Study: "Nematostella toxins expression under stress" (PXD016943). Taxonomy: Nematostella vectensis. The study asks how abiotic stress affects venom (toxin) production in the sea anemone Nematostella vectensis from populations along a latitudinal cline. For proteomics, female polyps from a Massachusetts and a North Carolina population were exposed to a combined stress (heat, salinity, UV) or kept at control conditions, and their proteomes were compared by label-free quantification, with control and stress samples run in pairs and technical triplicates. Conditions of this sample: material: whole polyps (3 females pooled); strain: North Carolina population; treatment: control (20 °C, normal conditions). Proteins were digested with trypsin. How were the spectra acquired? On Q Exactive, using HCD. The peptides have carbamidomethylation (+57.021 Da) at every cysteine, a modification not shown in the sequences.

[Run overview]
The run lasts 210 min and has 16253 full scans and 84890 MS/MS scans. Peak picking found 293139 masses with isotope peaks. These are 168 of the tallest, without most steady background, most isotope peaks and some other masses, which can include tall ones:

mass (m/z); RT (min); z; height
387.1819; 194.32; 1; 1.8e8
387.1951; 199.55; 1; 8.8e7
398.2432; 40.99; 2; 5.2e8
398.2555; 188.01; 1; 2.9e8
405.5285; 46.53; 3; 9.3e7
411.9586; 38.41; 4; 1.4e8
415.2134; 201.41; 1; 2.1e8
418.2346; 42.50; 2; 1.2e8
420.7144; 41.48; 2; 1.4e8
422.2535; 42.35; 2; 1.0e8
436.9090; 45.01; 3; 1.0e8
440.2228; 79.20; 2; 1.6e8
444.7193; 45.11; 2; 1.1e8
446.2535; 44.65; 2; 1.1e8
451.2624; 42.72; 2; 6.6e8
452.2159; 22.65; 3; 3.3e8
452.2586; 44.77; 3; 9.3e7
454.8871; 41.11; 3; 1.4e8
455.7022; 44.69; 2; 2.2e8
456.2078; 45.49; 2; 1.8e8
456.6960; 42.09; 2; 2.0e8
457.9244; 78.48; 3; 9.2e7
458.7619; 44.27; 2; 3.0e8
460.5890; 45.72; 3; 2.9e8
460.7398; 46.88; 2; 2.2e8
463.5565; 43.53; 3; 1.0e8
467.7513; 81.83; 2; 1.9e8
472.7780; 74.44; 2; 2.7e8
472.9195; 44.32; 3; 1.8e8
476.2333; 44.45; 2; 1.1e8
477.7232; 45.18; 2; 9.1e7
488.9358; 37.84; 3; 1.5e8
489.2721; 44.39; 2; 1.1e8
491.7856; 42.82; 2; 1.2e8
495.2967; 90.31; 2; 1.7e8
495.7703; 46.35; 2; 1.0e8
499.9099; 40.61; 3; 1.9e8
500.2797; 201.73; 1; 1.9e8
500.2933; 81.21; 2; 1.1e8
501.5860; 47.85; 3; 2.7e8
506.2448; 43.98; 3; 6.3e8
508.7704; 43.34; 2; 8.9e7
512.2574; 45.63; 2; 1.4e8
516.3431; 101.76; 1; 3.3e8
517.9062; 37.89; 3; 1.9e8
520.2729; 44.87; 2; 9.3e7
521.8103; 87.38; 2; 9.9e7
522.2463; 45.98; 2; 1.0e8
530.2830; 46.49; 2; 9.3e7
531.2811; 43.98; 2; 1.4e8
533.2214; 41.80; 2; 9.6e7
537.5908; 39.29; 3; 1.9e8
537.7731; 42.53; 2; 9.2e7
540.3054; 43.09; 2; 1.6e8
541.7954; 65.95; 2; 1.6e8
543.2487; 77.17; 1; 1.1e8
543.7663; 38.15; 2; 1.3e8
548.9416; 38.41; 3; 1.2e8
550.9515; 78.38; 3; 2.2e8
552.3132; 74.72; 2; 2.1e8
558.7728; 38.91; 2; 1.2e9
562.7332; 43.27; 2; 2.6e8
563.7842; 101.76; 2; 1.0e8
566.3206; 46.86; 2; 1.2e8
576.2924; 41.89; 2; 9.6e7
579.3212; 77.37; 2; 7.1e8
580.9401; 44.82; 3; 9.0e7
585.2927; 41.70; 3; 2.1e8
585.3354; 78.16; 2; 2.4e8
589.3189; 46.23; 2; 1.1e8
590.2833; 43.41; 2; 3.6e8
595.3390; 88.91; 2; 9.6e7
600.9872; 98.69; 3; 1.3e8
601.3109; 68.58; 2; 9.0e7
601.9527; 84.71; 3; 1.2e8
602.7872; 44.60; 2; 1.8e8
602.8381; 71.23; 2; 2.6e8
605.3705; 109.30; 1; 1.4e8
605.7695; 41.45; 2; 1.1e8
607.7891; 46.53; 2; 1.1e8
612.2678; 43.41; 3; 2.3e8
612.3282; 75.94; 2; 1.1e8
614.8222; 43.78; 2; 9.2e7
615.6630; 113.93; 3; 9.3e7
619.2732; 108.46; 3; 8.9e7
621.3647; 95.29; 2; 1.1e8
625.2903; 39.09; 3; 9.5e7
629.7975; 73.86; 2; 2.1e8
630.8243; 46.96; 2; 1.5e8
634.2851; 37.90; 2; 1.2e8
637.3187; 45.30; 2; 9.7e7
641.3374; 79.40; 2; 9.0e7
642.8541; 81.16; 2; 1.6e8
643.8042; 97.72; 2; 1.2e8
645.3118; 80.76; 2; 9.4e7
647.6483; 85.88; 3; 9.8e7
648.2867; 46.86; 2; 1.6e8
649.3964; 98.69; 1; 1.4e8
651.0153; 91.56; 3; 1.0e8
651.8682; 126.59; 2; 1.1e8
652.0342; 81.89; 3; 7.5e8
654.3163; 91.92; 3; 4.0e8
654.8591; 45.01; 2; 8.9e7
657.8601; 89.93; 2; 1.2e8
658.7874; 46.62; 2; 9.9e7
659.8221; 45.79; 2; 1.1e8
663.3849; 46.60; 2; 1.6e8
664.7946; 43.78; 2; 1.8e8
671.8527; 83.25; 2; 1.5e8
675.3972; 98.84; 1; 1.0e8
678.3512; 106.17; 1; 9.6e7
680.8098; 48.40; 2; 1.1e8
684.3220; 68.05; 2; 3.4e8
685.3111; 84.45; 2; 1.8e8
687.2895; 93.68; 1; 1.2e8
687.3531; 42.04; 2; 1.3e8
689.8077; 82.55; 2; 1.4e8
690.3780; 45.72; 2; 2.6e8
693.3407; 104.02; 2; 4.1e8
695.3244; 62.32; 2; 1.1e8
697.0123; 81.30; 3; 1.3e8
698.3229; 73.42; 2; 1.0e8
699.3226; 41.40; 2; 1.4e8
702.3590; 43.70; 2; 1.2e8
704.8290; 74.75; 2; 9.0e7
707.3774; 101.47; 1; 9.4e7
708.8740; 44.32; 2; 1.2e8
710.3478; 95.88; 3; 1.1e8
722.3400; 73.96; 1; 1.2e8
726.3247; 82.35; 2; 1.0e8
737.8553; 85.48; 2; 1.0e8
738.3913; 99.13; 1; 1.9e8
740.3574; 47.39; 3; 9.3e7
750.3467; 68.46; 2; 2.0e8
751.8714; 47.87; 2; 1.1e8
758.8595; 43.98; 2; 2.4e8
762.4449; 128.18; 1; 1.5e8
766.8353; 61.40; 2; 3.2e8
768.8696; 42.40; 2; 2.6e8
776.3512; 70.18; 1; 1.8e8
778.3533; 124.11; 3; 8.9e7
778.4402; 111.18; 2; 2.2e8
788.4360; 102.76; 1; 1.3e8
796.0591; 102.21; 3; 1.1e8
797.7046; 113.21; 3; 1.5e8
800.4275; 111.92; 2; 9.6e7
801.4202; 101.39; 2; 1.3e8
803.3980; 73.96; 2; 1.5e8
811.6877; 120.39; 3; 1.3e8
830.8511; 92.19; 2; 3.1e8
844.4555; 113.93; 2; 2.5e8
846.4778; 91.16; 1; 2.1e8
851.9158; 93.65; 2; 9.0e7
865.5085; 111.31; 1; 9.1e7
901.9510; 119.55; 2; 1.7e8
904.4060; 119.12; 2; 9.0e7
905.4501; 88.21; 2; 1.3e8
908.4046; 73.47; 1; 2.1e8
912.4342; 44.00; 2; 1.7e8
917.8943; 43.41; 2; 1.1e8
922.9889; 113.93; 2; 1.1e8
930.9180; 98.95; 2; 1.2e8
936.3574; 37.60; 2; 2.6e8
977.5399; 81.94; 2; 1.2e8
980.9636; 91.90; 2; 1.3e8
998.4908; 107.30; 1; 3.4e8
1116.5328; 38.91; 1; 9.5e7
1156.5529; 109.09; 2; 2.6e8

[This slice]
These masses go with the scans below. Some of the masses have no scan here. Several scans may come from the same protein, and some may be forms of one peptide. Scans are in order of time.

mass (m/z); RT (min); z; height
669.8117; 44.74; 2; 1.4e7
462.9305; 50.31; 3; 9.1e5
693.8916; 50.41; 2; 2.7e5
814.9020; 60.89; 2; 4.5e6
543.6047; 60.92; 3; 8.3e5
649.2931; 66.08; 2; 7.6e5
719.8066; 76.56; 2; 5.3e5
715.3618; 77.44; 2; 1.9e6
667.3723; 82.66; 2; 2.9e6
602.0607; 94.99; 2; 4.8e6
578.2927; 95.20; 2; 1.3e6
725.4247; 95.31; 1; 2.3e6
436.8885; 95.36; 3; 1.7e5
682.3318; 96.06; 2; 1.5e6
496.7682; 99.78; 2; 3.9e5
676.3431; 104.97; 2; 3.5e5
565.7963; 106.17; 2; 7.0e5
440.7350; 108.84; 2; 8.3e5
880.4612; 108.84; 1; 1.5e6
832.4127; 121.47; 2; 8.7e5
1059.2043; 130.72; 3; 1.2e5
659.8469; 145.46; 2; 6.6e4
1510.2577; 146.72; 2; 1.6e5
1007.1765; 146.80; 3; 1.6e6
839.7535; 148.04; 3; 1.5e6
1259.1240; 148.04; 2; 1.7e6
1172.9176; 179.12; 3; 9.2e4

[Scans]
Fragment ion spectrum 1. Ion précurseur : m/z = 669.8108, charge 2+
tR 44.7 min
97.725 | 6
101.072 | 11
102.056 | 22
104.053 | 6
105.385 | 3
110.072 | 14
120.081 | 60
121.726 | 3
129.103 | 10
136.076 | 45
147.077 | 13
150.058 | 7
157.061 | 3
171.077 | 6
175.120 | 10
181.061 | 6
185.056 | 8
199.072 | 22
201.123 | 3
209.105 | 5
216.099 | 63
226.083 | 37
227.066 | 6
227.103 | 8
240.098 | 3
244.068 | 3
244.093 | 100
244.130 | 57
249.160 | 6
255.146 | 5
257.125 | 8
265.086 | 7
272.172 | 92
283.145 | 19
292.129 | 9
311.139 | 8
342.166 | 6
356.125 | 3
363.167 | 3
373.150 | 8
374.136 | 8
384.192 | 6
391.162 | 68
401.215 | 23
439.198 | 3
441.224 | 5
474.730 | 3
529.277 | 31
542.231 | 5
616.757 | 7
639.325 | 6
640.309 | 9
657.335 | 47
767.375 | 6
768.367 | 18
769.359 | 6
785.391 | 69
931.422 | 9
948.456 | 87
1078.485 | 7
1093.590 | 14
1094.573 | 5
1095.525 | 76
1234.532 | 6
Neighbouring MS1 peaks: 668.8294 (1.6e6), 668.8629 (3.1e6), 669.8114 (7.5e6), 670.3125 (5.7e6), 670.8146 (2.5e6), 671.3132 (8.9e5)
Leading candidate: NEFYQQQEPR
Estimated probability: 99%
Annotated peaks: Imm-Q = 101.072; Imm-E = 102.056; Imm-F = 120.081; Imm-Y = 136.076; y1 = 175.120; a2 = 216.099; b2-H2O = 226.083; b2-NH3 = 227.066; int. EP = 227.103; b2 = 244.093; y2-NH3 = 255.146; int. QQ = 257.125; y2 = 272.172; int. FY-CO = 283.145; int. YQ = 292.129; int. FY = 311.139; a3 = 363.167; b3-H2O = 373.150; b3-NH3 = 374.136; y3-NH3 = 384.192; b3 = 391.162; y3 = 401.215; int. FYQ = 439.198; y7 2+ = 474.730; y4 = 529.277; y5-H2O = 639.325; y5-NH3 = 640.309; y5 = 657.335; y6-H2O = 767.375; y6-NH3 = 768.367; y6 = 785.391; y7-NH3 = 931.422; y7 = 948.456; y8 = 1095.525

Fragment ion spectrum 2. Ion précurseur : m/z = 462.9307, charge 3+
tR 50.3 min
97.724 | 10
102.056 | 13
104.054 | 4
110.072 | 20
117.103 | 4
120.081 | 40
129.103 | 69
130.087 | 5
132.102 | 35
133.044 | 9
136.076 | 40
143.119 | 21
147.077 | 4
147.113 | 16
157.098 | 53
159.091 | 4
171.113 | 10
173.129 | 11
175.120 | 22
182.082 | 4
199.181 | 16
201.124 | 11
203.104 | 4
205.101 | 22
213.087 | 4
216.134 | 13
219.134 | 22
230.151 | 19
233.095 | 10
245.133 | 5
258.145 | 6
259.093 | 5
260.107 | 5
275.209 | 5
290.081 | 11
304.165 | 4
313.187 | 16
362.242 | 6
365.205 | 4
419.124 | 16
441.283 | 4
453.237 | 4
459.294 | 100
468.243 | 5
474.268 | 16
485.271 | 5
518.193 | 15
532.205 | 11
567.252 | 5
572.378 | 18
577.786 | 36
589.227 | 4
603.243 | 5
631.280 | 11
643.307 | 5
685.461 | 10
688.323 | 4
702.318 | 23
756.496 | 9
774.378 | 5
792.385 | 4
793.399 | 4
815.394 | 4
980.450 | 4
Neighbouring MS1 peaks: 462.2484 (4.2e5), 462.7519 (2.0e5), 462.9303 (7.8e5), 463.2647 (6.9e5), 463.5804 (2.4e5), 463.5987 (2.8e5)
Leading candidate: VCEEIAIIPSKK
Estimated probability: 99%
Annotated peaks: Imm-E = 102.056; y1-H2O = 129.103; y1-NH3 = 130.087; Imm-C(cam) = 133.044; y1 = 147.113; y4 2+ = 230.151; b2 = 260.107; y2 = 275.209; int. PSK = 313.187; y3 = 362.242; int. CEE = 419.124; y4-H2O = 441.283; y4 = 459.294; b4 = 518.193; int. CEEI = 532.205; y5 = 572.378; b5 = 631.280; y6 = 685.461; b6 = 702.318; y7 = 756.496; b7 = 815.394

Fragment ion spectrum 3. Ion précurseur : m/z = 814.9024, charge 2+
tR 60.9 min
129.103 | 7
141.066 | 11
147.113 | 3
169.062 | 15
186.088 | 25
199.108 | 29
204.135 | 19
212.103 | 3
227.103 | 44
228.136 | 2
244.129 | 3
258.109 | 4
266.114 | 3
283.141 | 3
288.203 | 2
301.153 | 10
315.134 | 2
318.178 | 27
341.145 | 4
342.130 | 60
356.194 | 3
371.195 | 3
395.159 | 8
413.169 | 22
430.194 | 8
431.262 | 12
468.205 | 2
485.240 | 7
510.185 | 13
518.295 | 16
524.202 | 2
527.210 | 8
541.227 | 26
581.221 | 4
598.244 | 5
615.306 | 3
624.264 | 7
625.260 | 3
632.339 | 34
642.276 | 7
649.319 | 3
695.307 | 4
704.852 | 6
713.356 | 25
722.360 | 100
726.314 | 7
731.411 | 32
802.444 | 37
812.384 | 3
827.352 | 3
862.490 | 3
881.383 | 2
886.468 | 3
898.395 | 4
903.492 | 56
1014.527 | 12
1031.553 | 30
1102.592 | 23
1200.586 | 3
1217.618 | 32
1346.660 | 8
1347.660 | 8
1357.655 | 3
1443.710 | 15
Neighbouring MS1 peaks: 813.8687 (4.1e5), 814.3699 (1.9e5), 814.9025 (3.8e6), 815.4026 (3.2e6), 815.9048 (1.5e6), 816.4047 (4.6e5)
Leading candidate: ANPEDAQTAVNSLNGK
Estimated probability: 99%
Annotated peaks: y1-H2O = 129.103; y1 = 147.113; b2-NH3 = 169.062; b2 = 186.088; int. PE-CO = 199.108; y2 = 204.135; int. NP = 212.103; int. PE = 227.103; int. LN = 228.136; b3-NH3 = 266.114; b3 = 283.141; y3-NH3 = 301.153; y3 = 318.178; int. NPE = 341.145; int. PED = 342.130; b4-NH3 = 395.159; int. PEDA = 413.169; y4 = 431.262; b5-NH3 = 510.185; y5 = 518.295; b5 = 527.210; int. PEDAQ = 541.227; b6-NH3 = 581.221; b6 = 598.244; y6-NH3 = 615.306; y6 = 632.339; int. PEDAQT = 642.276; y14-H2O 2+ = 713.356; y14 2+ = 722.360; b7 = 726.314; y7 = 731.411; y8 = 802.444; b8 = 827.352; y9-NH3 = 886.468; b9 = 898.395; y9 = 903.492; y10-NH3 = 1014.527; y10 = 1031.553; y11 = 1102.592; y12-NH3 = 1200.586; y12 = 1217.618; y13 = 1346.660; y13 13C = 1347.660; y14 = 1443.710

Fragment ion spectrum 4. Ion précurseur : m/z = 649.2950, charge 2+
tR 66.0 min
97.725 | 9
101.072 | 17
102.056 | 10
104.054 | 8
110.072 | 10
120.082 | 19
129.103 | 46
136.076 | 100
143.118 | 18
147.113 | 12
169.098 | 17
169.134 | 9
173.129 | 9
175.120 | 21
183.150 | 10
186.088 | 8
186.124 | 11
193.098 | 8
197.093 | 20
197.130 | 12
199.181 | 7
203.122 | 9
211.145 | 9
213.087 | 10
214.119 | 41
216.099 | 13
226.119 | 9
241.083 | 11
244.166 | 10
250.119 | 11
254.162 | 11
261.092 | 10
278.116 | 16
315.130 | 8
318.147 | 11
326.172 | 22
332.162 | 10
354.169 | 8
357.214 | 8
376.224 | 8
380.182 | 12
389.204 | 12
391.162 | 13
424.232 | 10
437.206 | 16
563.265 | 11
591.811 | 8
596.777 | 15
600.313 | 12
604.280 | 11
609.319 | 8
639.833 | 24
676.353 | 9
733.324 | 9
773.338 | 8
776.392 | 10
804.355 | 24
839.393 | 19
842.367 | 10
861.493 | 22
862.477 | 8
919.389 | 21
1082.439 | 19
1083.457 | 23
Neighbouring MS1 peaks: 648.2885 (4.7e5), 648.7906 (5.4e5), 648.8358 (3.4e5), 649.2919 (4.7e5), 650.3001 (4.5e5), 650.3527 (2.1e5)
Leading candidate: VNYDAENWER at M+2
Estimated probability: 99%
Annotated peaks: Imm-E = 102.056; Imm-Y = 136.076; y1 = 175.120; a2 = 186.124; b2-NH3 = 197.093; b2 = 214.119; int. AEN = 315.130; y4 = 604.280; y5 = 733.324; y6 = 804.355; y7 = 919.389; y8 = 1082.439

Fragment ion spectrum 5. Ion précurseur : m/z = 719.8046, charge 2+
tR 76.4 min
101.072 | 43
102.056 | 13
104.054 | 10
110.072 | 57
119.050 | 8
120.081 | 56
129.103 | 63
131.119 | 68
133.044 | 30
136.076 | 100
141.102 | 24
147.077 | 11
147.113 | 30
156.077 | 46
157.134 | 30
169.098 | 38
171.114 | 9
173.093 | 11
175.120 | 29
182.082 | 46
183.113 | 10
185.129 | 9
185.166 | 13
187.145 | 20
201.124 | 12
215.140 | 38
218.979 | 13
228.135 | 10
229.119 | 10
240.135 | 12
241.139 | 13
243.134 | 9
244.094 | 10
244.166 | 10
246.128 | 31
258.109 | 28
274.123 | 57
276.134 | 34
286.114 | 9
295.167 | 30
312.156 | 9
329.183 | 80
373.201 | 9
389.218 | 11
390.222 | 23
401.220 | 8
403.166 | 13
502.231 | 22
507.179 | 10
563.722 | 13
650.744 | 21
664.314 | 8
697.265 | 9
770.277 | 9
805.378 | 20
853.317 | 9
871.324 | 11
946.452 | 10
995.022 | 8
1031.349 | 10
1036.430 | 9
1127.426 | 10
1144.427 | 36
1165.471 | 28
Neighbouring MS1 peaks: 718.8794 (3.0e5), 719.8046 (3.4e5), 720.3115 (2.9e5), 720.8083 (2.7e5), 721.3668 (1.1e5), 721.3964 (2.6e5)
Leading candidate: LCENEEHMTLY
Estimated probability: 95%
Annotated peaks: Imm-E = 102.056; Imm-M = 104.054; Imm-H = 110.072; Imm-C(cam) = 133.044; Imm-Y = 136.076; y1 = 182.082; a2 = 246.128; b2 = 274.123; y2 = 295.167; b3 = 403.166; b9-H2O 2+ = 563.722; y5 = 664.314; y8 = 1036.430; b9-NH3 = 1127.426; b9 = 1144.427; y9 = 1165.471

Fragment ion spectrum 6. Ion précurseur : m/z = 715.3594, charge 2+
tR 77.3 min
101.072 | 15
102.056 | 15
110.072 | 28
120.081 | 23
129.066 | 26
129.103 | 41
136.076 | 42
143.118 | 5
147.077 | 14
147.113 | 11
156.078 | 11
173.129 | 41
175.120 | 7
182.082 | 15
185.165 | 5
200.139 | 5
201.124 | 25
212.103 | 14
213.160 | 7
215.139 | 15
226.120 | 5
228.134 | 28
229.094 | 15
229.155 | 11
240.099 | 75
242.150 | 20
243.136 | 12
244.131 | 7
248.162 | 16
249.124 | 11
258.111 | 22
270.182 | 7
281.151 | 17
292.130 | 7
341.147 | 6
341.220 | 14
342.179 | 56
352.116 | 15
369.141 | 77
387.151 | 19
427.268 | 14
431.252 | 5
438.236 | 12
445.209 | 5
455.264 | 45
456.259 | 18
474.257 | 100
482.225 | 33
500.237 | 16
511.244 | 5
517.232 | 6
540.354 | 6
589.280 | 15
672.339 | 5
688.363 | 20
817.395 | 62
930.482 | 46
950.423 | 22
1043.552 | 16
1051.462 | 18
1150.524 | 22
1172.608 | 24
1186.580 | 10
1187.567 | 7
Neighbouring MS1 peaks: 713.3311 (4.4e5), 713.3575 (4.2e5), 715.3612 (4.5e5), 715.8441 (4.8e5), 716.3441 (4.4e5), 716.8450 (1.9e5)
Leading candidate: EQELIEVDPETK
Estimated probability: 99%
Annotated peaks: Imm-Q = 101.072; a1 = 102.056; y1-H2O = 129.103; y1 = 147.113; int. EL-CO = 215.139; b2-H2O = 240.099; int. EL = 243.136; y2 = 248.162; b2 = 258.111; b3-H2O = 369.141; b3 = 387.151; y4 = 474.257; b4-H2O = 482.225; b4 = 500.237; y5 = 589.280; y7 = 817.395; y8 = 930.482; y10 = 1172.608

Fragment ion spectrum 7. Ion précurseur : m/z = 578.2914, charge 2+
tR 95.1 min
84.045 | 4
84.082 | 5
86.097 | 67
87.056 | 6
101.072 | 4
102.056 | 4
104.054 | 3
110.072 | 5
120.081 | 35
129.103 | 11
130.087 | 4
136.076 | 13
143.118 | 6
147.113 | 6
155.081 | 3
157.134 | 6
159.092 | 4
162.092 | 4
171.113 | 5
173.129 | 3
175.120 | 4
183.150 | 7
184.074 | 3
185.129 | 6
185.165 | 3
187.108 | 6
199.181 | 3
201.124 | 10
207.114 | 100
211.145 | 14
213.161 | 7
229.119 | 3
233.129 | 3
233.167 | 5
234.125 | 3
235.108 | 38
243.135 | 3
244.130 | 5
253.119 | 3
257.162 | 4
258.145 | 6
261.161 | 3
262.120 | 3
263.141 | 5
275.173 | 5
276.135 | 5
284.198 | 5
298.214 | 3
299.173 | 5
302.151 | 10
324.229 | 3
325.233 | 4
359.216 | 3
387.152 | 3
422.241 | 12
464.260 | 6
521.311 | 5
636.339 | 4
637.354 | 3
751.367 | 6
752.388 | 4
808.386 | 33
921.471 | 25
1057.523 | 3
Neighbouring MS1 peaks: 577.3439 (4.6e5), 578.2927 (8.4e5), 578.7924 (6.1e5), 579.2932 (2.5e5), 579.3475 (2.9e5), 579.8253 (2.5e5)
Leading candidate: SFLGDDVFQK
Estimated probability: 99%
Annotated peaks: Imm-Q-NH3 = 84.045; Imm-K-NH3 = 84.082; Imm-L/I = 86.097; Imm-Q = 101.072; Imm-F = 120.081; y1-H2O = 129.103; y1-NH3 = 130.087; int. LG-CO = 143.118; y1 = 147.113; int. LG = 171.113; a2 = 207.114; int. FL-CO = 233.167; b2 = 235.108; y2-H2O = 257.162; y2-NH3 = 258.145; int. FL = 261.161; y2 = 275.173; int. FQ = 276.135; int. GDDV = 387.152; y3 = 422.241; y4 = 521.311; y5 = 636.339; y6 = 751.367; y7 = 808.386; y8 = 921.471

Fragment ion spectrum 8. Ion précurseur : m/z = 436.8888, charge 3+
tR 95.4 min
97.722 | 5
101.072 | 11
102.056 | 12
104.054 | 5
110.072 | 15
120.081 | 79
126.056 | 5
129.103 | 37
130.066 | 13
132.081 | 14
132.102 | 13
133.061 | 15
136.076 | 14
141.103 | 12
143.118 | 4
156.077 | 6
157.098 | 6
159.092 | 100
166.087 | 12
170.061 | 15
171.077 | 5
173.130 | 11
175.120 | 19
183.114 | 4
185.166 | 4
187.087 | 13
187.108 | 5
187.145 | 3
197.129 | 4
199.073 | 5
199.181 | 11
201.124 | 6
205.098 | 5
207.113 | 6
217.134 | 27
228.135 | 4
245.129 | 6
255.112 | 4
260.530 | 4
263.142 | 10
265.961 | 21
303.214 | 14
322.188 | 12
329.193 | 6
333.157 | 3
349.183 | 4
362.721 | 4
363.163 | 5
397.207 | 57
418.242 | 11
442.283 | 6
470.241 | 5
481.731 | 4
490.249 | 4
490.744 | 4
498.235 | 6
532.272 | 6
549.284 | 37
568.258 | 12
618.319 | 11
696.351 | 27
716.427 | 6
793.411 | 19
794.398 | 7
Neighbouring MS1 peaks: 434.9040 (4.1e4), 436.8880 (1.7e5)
Leading candidate: ESLWPFMDRK
Estimated probability: 98%
Annotated peaks: a1 = 102.056; Imm-M = 104.054; Imm-F = 120.081; y1-H2O = 129.103; Imm-W = 159.092; int. SL-CO = 173.130; int. SL-H2O = 183.114; b2-H2O = 199.073; int. SL = 201.124; int. PF-CO = 217.134; int. PF = 245.129; y2 = 303.214; y6 2+ = 397.207; y3 = 418.242; y7-NH3 2+ = 481.731; y7 2+ = 490.249; b4-H2O = 498.235; y4 = 549.284; y5 = 696.351; y6 = 793.411

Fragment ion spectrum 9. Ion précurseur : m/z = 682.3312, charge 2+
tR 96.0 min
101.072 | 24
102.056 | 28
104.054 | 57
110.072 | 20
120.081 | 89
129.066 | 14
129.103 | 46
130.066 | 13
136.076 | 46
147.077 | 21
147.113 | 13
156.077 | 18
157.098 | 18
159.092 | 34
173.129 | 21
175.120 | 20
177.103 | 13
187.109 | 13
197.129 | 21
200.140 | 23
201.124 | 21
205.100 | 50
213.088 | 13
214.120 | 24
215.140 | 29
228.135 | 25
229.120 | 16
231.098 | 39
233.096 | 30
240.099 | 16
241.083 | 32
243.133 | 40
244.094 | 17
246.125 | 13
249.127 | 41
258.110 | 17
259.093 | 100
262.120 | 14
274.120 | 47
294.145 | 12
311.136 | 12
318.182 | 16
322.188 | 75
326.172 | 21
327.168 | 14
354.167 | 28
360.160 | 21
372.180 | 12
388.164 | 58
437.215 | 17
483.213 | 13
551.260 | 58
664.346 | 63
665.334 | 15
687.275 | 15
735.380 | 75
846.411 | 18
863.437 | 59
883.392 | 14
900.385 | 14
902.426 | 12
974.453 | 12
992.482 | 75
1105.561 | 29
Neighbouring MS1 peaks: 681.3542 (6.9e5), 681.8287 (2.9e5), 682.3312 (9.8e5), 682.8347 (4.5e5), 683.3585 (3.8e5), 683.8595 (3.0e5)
Leading candidate: EEIEQAINDFR
Estimated probability: 99%
Annotated peaks: Imm-Q = 101.072; a1 = 102.056; Imm-F = 120.081; y1 = 175.120; int. IN-CO = 200.140; int. EI-CO = 215.140; int. IN = 228.135; a2 = 231.098; int. EQ-H2O = 240.099; b2-H2O = 241.083; int. EI = 243.133; int. EQ = 258.110; b2 = 259.093; y2 = 322.188; b3-H2O = 354.167; b3 = 372.180; y3 = 437.215; b4-H2O = 483.213; y4 = 551.260; y5 = 664.346; y6 = 735.380; y7-NH3 = 846.411; y7 = 863.437; y8 = 992.482; y9 = 1105.561

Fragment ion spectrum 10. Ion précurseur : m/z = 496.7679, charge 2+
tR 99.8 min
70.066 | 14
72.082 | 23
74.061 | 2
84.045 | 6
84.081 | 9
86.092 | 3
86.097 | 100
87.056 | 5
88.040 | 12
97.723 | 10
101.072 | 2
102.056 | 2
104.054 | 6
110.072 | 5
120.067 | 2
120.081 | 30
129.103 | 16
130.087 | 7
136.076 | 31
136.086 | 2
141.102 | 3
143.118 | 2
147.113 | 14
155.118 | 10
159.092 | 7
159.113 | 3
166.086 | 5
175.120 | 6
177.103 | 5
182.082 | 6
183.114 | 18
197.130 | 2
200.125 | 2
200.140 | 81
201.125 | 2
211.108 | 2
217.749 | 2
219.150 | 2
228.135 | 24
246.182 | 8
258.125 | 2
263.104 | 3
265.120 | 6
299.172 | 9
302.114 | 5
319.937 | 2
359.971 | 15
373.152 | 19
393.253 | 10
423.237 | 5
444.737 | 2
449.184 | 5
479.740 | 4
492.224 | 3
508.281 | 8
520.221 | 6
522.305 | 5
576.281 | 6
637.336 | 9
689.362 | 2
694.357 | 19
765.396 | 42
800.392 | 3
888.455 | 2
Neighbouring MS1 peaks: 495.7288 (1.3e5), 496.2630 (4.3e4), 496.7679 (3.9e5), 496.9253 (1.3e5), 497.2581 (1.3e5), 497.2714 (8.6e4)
Leading candidate: NLAWDFVK
Estimated probability: 99%
Annotated peaks: Imm-V = 72.082; Imm-K-NH3 = 84.081; Imm-L/I = 86.097; a1 = 87.056; Imm-D = 88.040; Imm-F = 120.081; y1-H2O = 129.103; y1-NH3 = 130.087; y1 = 147.113; Imm-W = 159.092; a2 = 200.140; b2-NH3 = 211.108; b2 = 228.135; y2 = 246.182; int. AW = 258.125; int. DF = 263.104; b3 = 299.172; int. WD = 302.114; int. AWD = 373.152; y3 = 393.253; int. WDF = 449.184; y4 = 508.281; int. AWDF = 520.221; y5 = 694.357; y6 = 765.396

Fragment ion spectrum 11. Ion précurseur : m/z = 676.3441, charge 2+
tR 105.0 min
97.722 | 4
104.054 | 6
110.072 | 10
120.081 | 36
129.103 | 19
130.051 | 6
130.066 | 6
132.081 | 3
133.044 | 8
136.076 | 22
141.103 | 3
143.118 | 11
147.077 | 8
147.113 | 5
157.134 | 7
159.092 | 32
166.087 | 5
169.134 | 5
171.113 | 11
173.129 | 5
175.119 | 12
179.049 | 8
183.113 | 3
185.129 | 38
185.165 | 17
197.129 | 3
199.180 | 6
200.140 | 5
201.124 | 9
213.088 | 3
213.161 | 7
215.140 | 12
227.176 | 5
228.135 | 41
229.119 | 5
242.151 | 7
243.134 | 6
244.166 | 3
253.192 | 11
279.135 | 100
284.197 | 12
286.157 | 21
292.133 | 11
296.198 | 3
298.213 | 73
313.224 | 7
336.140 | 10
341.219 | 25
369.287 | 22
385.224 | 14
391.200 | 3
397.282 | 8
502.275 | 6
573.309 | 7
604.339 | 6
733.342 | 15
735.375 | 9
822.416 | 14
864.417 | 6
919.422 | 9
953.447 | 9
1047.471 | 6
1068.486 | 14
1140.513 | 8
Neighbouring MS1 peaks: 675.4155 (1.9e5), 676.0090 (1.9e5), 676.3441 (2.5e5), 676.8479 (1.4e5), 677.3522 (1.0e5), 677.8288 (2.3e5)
Leading candidate: GLLDMSMSTQIR
Estimated probability: 90%
Annotated peaks: Imm-M = 104.054; a2 = 143.118; b2 = 171.113; y1 = 175.119; b3 = 284.197; y5 = 604.339; y6 = 735.375; y7 = 822.416; y8 = 953.447; y9 = 1068.486

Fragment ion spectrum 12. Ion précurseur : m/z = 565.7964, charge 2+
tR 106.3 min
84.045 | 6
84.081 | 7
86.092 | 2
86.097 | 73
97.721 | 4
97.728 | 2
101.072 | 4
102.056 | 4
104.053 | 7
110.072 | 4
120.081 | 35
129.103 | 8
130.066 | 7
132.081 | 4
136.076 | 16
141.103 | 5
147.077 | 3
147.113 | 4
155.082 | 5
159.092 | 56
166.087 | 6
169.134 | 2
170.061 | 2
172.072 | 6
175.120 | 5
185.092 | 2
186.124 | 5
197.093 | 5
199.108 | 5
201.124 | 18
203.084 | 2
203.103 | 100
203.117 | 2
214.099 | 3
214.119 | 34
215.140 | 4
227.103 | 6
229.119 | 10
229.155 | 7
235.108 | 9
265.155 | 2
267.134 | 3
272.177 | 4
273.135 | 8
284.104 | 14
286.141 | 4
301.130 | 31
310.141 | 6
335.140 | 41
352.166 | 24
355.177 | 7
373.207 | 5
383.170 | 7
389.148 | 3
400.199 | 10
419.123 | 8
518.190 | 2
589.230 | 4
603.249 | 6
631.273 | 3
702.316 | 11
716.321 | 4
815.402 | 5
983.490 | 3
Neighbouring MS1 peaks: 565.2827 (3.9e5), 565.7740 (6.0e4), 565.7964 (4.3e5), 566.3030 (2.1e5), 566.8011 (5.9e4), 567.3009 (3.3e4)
Against scan 2, this peptide measures about 256.19 Da lighter. The peaks in common include that scan's b4, b5, b6 and b7. Shifted by that mass: that scan's y4 to 203.103 (y2 here).
Leading candidate: VCEEIAIIPS
Estimated probability: 98%
Annotated peaks: Imm-E-H2O = 84.045; Imm-L/I = 86.097; Imm-E = 102.056; y2-H2O = 185.092; y2 = 203.103; b3 = 389.148; int. CEE = 419.123; b4 = 518.190; b5 = 631.273; b6 = 702.316; b7 = 815.402

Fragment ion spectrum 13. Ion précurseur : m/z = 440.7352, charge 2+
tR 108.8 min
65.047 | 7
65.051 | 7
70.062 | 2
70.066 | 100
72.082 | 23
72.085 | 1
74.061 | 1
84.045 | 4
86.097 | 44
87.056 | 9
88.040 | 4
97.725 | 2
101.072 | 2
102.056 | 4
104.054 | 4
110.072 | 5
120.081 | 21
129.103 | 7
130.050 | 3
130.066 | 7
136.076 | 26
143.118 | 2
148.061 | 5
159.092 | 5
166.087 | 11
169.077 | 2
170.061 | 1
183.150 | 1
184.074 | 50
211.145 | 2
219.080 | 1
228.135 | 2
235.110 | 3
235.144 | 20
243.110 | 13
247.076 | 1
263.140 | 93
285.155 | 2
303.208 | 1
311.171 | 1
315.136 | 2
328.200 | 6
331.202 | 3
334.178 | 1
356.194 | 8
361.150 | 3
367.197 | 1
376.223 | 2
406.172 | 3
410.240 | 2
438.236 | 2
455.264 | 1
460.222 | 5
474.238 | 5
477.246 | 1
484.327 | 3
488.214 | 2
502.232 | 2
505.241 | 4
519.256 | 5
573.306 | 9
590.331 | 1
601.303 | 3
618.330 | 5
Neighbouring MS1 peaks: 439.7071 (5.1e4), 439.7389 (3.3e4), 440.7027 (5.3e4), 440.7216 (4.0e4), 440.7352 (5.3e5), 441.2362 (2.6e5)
Leading candidate: VYAGNLPF
Estimated probability: 85%
Not ruled out: other (prob. 15%)
Annotated peaks: Imm-P = 70.066; Imm-V = 72.082; Imm-L/I = 86.097; Imm-N = 87.056; Imm-F = 120.081; Imm-Y = 136.076; y1 = 166.087; int. LP-CO = 183.150; int. LP = 211.145; int. NL = 228.135; int. YA = 235.110; a2 = 235.144; int. AGN = 243.110; b2 = 263.140; int. GNL = 285.155; b3 = 334.178; int. AGNL = 356.194; y3 = 376.223; int. YAGN = 406.172; a5 = 477.246; b5-NH3 = 488.214; b5 = 505.241; a6 = 590.331; b6-NH3 = 601.303; b6 = 618.330

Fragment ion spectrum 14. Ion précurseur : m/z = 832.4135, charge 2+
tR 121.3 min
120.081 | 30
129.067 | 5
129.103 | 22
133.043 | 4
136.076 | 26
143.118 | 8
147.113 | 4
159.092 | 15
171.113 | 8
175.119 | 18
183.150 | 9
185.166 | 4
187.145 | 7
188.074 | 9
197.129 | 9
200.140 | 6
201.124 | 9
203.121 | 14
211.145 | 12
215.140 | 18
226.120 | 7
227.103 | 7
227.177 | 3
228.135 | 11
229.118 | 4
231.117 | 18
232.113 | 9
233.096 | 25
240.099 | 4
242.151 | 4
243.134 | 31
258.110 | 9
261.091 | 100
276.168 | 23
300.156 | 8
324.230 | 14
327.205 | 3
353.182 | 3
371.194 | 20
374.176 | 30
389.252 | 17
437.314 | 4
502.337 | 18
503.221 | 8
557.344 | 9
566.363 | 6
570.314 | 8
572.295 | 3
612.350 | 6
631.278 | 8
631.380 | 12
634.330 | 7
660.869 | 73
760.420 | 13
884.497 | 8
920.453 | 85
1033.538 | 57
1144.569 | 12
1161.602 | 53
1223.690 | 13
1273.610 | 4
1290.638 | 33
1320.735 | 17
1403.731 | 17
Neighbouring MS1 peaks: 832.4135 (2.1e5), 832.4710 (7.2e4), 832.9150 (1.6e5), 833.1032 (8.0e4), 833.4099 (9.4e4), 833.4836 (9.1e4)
Leading candidate: MELEQICEELLTR
Estimated probability: 99%
Annotated peaks: Imm-C(cam) = 133.043; y1 = 175.119; int. LT-CO = 187.145; int. LT-H2O = 197.129; int. LT = 215.140; int. LL = 227.177; a2 = 233.096; int. EQ-H2O = 240.099; int. QI = 242.151; int. EL = 243.134; int. EQ = 258.110; b2 = 261.091; y2 = 276.168; int. LEQ-H2O = 353.182; int. LEQ = 371.194; b3 = 374.176; y3 = 389.252; y4 = 502.337; b4 = 503.221; y9-H2O 2+ = 572.295; b5 = 631.278; y5 = 631.380; y6 = 760.420; y7 = 920.453; y8 = 1033.538; y9-NH3 = 1144.569; y9 = 1161.602; y10-NH3 = 1273.610; y10 = 1290.638; y11 = 1403.731

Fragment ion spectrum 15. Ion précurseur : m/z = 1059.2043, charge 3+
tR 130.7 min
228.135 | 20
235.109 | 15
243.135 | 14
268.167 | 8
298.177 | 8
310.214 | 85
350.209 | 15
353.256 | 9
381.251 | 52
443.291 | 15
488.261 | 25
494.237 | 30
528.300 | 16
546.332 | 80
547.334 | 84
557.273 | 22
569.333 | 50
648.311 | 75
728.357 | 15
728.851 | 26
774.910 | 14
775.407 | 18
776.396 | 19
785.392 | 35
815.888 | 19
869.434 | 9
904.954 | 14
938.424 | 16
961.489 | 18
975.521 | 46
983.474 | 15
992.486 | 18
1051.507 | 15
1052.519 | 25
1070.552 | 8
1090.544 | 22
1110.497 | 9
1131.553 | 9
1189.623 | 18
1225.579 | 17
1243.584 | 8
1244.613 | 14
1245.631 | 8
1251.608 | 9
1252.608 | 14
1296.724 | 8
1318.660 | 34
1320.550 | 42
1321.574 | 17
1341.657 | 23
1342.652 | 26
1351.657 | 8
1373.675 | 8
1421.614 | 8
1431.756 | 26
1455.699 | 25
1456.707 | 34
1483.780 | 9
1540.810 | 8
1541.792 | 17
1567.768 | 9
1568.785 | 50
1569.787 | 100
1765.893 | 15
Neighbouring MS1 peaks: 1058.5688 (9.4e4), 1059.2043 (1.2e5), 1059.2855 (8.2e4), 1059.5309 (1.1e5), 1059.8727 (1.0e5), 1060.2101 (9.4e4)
Leading candidate: RDNYVPEVSALEQELIEVDPETKEMLK at M+1
Estimated probability: 80%
Not ruled out: RDNYVPEVSALEQ[+0.9840]ELIEVDPETKEMLK (prob. 5%)
Annotated peaks (first sequence): y8 2+ = 488.261; b10-H2O 2+ = 557.273; b5 = 648.311; b14 2+ = 815.888; y8 = 975.521; y9 = 1090.544; b10 = 1131.553; y10 = 1189.623; b11 = 1244.613; y11 = 1318.660; b12 = 1373.675; y12 = 1431.756

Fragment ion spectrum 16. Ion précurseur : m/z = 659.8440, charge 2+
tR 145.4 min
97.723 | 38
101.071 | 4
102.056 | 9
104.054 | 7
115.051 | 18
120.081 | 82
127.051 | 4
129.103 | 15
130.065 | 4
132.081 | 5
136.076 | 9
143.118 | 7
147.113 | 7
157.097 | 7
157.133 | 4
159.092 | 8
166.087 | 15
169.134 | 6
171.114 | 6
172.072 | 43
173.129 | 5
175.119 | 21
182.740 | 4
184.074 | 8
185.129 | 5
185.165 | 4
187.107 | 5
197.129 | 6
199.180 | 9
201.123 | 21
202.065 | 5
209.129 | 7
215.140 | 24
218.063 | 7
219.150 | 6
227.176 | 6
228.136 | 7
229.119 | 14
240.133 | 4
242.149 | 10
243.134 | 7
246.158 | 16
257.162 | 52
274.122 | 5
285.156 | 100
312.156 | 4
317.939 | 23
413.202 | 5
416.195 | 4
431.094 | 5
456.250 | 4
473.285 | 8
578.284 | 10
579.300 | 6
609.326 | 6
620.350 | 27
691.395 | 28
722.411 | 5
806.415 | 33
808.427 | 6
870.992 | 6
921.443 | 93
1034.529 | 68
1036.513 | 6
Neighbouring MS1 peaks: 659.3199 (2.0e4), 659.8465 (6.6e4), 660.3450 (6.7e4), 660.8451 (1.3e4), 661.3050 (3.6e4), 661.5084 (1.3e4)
Leading candidate: [+43.0058]-AGLLDDAFNLAR
Estimated probability: 85%
Not ruled out: other (prob. 15%)
Annotated peaks: b1 = 115.051; Imm-F = 120.081; int. GL-CO = 143.118; int. LA-CO = 157.133; int. GL = 171.114; b2 = 172.072; y1 = 175.119; int. LA = 185.129; int. LL-CO = 199.180; int. LD-CO = 201.123; int. LL = 227.176; int. NL = 228.136; int. LD = 229.119; y2 = 246.158; a3 = 257.162; b3 = 285.156; y4 = 473.285; y5 = 620.350; y6 = 691.395; y7 = 806.415; y8 = 921.443; y9 = 1034.529

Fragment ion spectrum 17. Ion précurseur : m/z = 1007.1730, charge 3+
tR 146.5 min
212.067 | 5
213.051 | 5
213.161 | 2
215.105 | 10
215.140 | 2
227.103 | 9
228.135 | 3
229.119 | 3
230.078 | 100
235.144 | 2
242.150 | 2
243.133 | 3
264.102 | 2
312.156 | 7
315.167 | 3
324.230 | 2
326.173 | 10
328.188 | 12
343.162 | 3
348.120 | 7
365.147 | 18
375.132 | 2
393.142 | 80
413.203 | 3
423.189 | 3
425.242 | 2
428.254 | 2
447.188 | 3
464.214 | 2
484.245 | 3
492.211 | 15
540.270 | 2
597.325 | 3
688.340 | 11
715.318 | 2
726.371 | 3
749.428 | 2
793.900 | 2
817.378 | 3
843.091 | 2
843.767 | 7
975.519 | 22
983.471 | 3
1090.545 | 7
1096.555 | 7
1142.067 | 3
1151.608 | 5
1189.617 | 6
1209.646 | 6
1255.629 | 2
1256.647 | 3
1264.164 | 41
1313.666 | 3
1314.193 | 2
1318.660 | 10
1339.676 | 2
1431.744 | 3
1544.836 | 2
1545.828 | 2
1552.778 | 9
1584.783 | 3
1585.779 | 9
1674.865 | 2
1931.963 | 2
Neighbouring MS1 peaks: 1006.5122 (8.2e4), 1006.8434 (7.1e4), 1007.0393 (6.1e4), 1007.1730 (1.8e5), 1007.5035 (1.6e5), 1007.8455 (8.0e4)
Leading candidate: DNYVPEVSALEQELIEVDPETKEMLK at M+1
Estimated probability: 85%
Not ruled out: other (prob. 15%)
Annotated peaks: b2-H2O = 212.067; b2-NH3 = 213.051; int. VD = 215.105; int. LE-CO = 215.140; int. PE = 227.103; int. EV = 229.119; b2 = 230.078; int. LE = 243.133; int. VDP = 312.156; int. VPE = 326.173; a3 = 365.147; b3-H2O = 375.132; b3 = 393.142; int. PEVS = 413.203; int. VPEV = 425.242; a4 = 464.214; int. PEVSA = 484.245; b4 = 492.211; int. PEVSAL = 597.325; y6 = 749.428; b7 = 817.378; y8 = 975.519; y9 = 1090.545; y10 = 1189.617; y22-NH3 2+ = 1255.629; y22 2+ = 1264.164; y23 2+ = 1313.666; y11 = 1318.660; y12 = 1431.744; y13 = 1544.836; y13 13C = 1545.828

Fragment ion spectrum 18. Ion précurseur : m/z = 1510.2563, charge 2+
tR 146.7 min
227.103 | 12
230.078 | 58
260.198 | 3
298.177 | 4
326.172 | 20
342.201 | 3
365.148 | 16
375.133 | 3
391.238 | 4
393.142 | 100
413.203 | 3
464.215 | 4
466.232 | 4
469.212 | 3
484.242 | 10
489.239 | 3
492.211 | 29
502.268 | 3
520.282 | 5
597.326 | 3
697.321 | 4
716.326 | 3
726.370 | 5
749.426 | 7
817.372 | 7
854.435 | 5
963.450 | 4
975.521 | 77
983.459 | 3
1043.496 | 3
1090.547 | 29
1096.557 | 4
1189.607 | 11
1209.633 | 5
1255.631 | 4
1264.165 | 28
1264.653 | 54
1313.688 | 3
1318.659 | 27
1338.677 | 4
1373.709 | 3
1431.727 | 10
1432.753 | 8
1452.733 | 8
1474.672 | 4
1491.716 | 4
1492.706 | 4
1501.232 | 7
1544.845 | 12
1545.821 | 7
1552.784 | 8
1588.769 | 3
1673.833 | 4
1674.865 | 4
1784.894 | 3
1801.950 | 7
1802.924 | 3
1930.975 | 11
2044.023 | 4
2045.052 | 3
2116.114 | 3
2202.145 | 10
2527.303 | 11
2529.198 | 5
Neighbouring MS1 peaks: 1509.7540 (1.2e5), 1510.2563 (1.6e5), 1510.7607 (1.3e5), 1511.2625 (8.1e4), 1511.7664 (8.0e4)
Leading candidate: DNYVPEVSALEQELIEVDPETKEMLK at M+1
Estimated probability: 99%
Annotated peaks: int. PE = 227.103; b2 = 230.078; y2 = 260.198; int. VPE = 326.172; int. IEV = 342.201; a3 = 365.148; b3-H2O = 375.133; y3 = 391.238; b3 = 393.142; int. PEVS = 413.203; a4 = 464.215; int. PEVSA = 484.242; int. YVPE = 489.239; b4 = 492.211; y4-H2O = 502.268; y4 = 520.282; int. PEVSAL = 597.326; int. PETKEM = 716.326; y6 = 749.426; b7 = 817.372; y8 = 975.521; y9 = 1090.547; y10 = 1189.607; y22-NH3 2+ = 1255.631; y22 2+ = 1264.165; y23 2+ = 1313.688; y11 = 1318.659; y12 = 1431.727; b13 = 1474.672; precursor-NH3 2+ = 1501.232; y13 = 1544.845; y15-NH3 = 1784.894; y15 = 1801.950; y16 = 1930.975; y19 = 2202.145; y22 = 2527.303

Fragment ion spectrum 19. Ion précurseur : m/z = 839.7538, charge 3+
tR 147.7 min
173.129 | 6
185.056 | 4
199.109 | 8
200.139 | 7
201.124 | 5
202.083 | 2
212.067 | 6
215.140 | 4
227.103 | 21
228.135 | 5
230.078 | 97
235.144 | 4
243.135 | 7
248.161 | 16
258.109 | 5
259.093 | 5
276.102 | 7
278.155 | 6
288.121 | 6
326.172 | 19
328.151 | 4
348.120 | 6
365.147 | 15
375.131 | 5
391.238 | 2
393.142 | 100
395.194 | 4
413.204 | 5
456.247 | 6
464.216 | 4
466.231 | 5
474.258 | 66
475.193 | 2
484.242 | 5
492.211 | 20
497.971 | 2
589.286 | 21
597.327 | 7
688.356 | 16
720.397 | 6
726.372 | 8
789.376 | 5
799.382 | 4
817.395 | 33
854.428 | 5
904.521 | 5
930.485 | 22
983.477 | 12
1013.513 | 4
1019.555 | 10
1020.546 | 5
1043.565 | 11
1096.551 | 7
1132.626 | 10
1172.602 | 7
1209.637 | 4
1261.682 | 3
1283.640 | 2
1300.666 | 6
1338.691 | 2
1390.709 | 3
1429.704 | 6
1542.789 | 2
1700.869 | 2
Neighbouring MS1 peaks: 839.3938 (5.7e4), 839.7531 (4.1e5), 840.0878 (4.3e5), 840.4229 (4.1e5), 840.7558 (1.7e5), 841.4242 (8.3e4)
Compared with scan 6, the neutral mass is about 1087.54 Da heavier. Recurring here: scan 6's y2, y4, y5, y7, y8 and y10.
Leading candidate: DNYVPEVSALEQELIEVDPETK
Estimated probability: 99%
Annotated peaks: int. PE-CO = 199.109; a2 = 202.083; b2-H2O = 212.067; int. LE-CO = 215.140; int. PE = 227.103; b2 = 230.078; int. LE = 243.135; y2 = 248.161; int. EQ = 258.109; int. VPE = 326.172; int. PET = 328.151; a3 = 365.147; b3-H2O = 375.131; b3 = 393.142; int. PEVS = 413.204; y4-H2O = 456.247; a4 = 464.216; y4 = 474.258; int. PEVSA = 484.242; b4 = 492.211; y5 = 589.286; int. PEVSAL = 597.327; y6 = 688.356; y7-H2O = 799.382; y7 = 817.395; y8 = 930.485; y18 2+ = 1013.513; y9 = 1043.565; y10 = 1172.602; y11-NH3 = 1283.640; y11 = 1300.666; y12 = 1429.704; y13 = 1542.789
Apparently also in the isolation window: SAEEELDALTDLLMK (2+, m/z 839.42): y2 = 278.155; b3 = 288.121; y3 = 391.238; y6 = 720.397; y8 = 904.521; y10 = 1132.626; y11 = 1261.682; y12 = 1390.709

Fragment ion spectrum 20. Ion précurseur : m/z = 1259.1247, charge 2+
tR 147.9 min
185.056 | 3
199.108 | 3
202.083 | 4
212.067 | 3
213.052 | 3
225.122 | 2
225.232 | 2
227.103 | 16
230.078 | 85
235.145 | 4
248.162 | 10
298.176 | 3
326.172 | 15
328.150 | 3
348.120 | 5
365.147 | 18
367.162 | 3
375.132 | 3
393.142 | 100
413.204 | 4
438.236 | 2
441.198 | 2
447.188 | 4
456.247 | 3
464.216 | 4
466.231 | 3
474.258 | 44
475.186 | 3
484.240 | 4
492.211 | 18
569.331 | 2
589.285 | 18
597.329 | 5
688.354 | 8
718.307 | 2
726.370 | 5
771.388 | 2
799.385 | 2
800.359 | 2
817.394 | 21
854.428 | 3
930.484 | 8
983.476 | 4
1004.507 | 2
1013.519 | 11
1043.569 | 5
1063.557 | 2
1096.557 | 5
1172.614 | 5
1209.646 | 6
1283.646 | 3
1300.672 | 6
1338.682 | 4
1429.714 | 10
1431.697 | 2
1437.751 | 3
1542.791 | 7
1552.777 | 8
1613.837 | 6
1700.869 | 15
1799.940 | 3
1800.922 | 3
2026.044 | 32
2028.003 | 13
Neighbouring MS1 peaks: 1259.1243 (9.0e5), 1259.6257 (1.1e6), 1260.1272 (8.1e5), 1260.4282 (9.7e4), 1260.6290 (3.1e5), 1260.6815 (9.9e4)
Same neutral mass as scan 19, in a different charge state and at about the same time. Shared peaks include that scan's y7, y8, y9, y10, y11, y12, y13 and y18 2+.
Leading candidate: DNYVPEVSALEQELIEVDPETK
Estimated probability: 99%
Annotated peaks: int. PE-CO = 199.108; a2 = 202.083; b2-H2O = 212.067; b2-NH3 = 213.052; int. PE = 227.103; b2 = 230.078; y2 = 248.162; int. VPE = 326.172; int. PET = 328.150; a3 = 365.147; b3-H2O = 375.132; b3 = 393.142; int. PEVS = 413.204; int. EVDP = 441.198; y4-H2O = 456.247; a4 = 464.216; y4 = 474.258; b4-NH3 = 475.186; int. PEVSA = 484.240; b4 = 492.211; y5 = 589.285; int. PEVSAL = 597.329; y6 = 688.354; b6 = 718.307; y7-H2O = 799.385; y7 = 817.394; y8 = 930.484; y18-H2O 2+ = 1004.507; y18 2+ = 1013.519; y9 = 1043.569; y10 = 1172.614; y11-NH3 = 1283.646; y11 = 1300.672; y12 = 1429.714; y13 = 1542.791; y14 = 1613.837; y16 = 1799.940; y18 = 2026.044

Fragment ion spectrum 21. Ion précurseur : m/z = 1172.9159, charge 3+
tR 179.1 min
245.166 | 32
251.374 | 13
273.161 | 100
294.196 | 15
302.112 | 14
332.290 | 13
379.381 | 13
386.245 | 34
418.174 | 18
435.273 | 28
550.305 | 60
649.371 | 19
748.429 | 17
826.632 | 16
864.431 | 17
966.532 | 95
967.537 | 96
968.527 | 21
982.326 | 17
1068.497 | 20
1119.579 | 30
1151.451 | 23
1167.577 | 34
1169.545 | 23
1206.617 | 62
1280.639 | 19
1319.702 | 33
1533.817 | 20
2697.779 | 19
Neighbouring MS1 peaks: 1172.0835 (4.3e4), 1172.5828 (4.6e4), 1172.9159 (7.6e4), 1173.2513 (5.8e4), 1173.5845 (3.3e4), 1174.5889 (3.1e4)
Leading candidate: DLTPDHEFLVLACDGIWDVLSNQEVVDFIR at M+1
Estimated probability: 90%
Annotated peaks: y3 = 435.273; y4 = 550.305; y5 = 649.371; y6 = 748.429; b9 = 1068.497; y9 = 1119.579; b10 = 1167.577; y10 = 1206.617; b11 = 1280.639; y11 = 1319.702; y13 = 1533.817

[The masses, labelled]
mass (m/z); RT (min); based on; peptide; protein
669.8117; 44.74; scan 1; NEFYQQQEPR; RRM domain-containing protein (A7SMA7)
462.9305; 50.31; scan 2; VCEEIAIIPSKK; Small ribosomal subunit protein eS17 (A7SPQ4)
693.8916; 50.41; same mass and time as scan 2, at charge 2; VCEEIAIIPSKK; Small ribosomal subunit protein eS17 (A7SPQ4)
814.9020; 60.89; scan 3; ANPEDAQTAVNSLNGK; RRM domain-containing protein (A7SMA7)
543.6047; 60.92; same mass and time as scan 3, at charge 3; ANPEDAQTAVNSLNGK; RRM domain-containing protein (A7SMA7)
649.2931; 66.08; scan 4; VNYDAENWER at M+2; Aminopeptidase (A7S394)
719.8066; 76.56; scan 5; LCENEEHMTLY; Aminopeptidase (A7S394)
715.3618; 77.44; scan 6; EQELIEVDPETK; Small ribosomal subunit protein eS17 (A7SPQ4)
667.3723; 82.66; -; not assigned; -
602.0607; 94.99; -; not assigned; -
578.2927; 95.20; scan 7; SFLGDDVFQK; Aminopeptidase (A7S394)
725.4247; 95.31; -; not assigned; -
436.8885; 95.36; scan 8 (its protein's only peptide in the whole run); ESLWPFMDRK; alpha-amylase (A7SEK4) (rests on one peptide)
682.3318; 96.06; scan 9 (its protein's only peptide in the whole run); EEIEQAINDFR; Pirin (A7SIR9) (rests on one peptide)
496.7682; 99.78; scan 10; NLAWDFVK; Aminopeptidase (A7S394)
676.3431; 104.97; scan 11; GLLDMSMSTQIR; Aminopeptidase (A7S394)
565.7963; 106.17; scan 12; VCEEIAIIPS; Small ribosomal subunit protein eS17 (A7SPQ4)
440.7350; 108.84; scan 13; VYAGNLPF; RRM domain-containing protein (A7SMA7)
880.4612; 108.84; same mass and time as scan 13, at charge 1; VYAGNLPF; RRM domain-containing protein (A7SMA7)
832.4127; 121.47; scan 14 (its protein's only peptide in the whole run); MELEQICEELLTR; protein-serine/threonine phosphatase (A7S778) (rests on one peptide)
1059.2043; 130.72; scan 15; RDNYVPEVSALEQELIEVDPETKEMLK at M+1 (uncertain); Small ribosomal subunit protein eS17 (A7SPQ4)
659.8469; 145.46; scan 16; [+43.0058]-AGLLDDAFNLAR; Aminopeptidase (A7S394)
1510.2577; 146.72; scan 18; DNYVPEVSALEQELIEVDPETKEMLK at M+1; Small ribosomal subunit protein eS17 (A7SPQ4)
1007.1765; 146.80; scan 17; DNYVPEVSALEQELIEVDPETKEMLK at M+1; Small ribosomal subunit protein eS17 (A7SPQ4)
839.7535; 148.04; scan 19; DNYVPEVSALEQELIEVDPETK; Small ribosomal subunit protein eS17 (A7SPQ4)
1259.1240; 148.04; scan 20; DNYVPEVSALEQELIEVDPETK; Small ribosomal subunit protein eS17 (A7SPQ4)
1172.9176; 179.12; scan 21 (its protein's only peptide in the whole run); DLTPDHEFLVLACDGIWDVLSNQEVVDFIR at M+1; protein-serine/threonine phosphatase (A7S778) (rests on one peptide)

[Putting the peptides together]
- Scans 1, 3 and 13: 3 peptides of RRM domain-containing protein (NEMVEDRAFT_v1g246171, A7SMA7). These scans cover residues 14-21, 50-59 and 69-84 of its 239 residues.
- Scans 2, 6, 12, 15, 17, 18, 19 and 20: 6 peptides of Small ribosomal subunit protein eS17 (NEMVEDRAFT_v1g192160, A7SPQ4). These scans cover residues 34-45 and 81-107 of its 133 residues.
- Scans 4, 5, 7, 10, 11 and 16: 6 peptides of Aminopeptidase (NEMVEDRAFT_v1g102784, A7S394). These scans cover residues 405-414, 547-556, 574-585, 624-634, 750-761 and 780-787 of its 865 residues.
- Scans 14 and 21: 2 peptides of protein-serine/threonine phosphatase (NEMVEDRAFT_v1g167304, A7S778). These scans cover residues 215-244 and 251-263 of its 318 residues.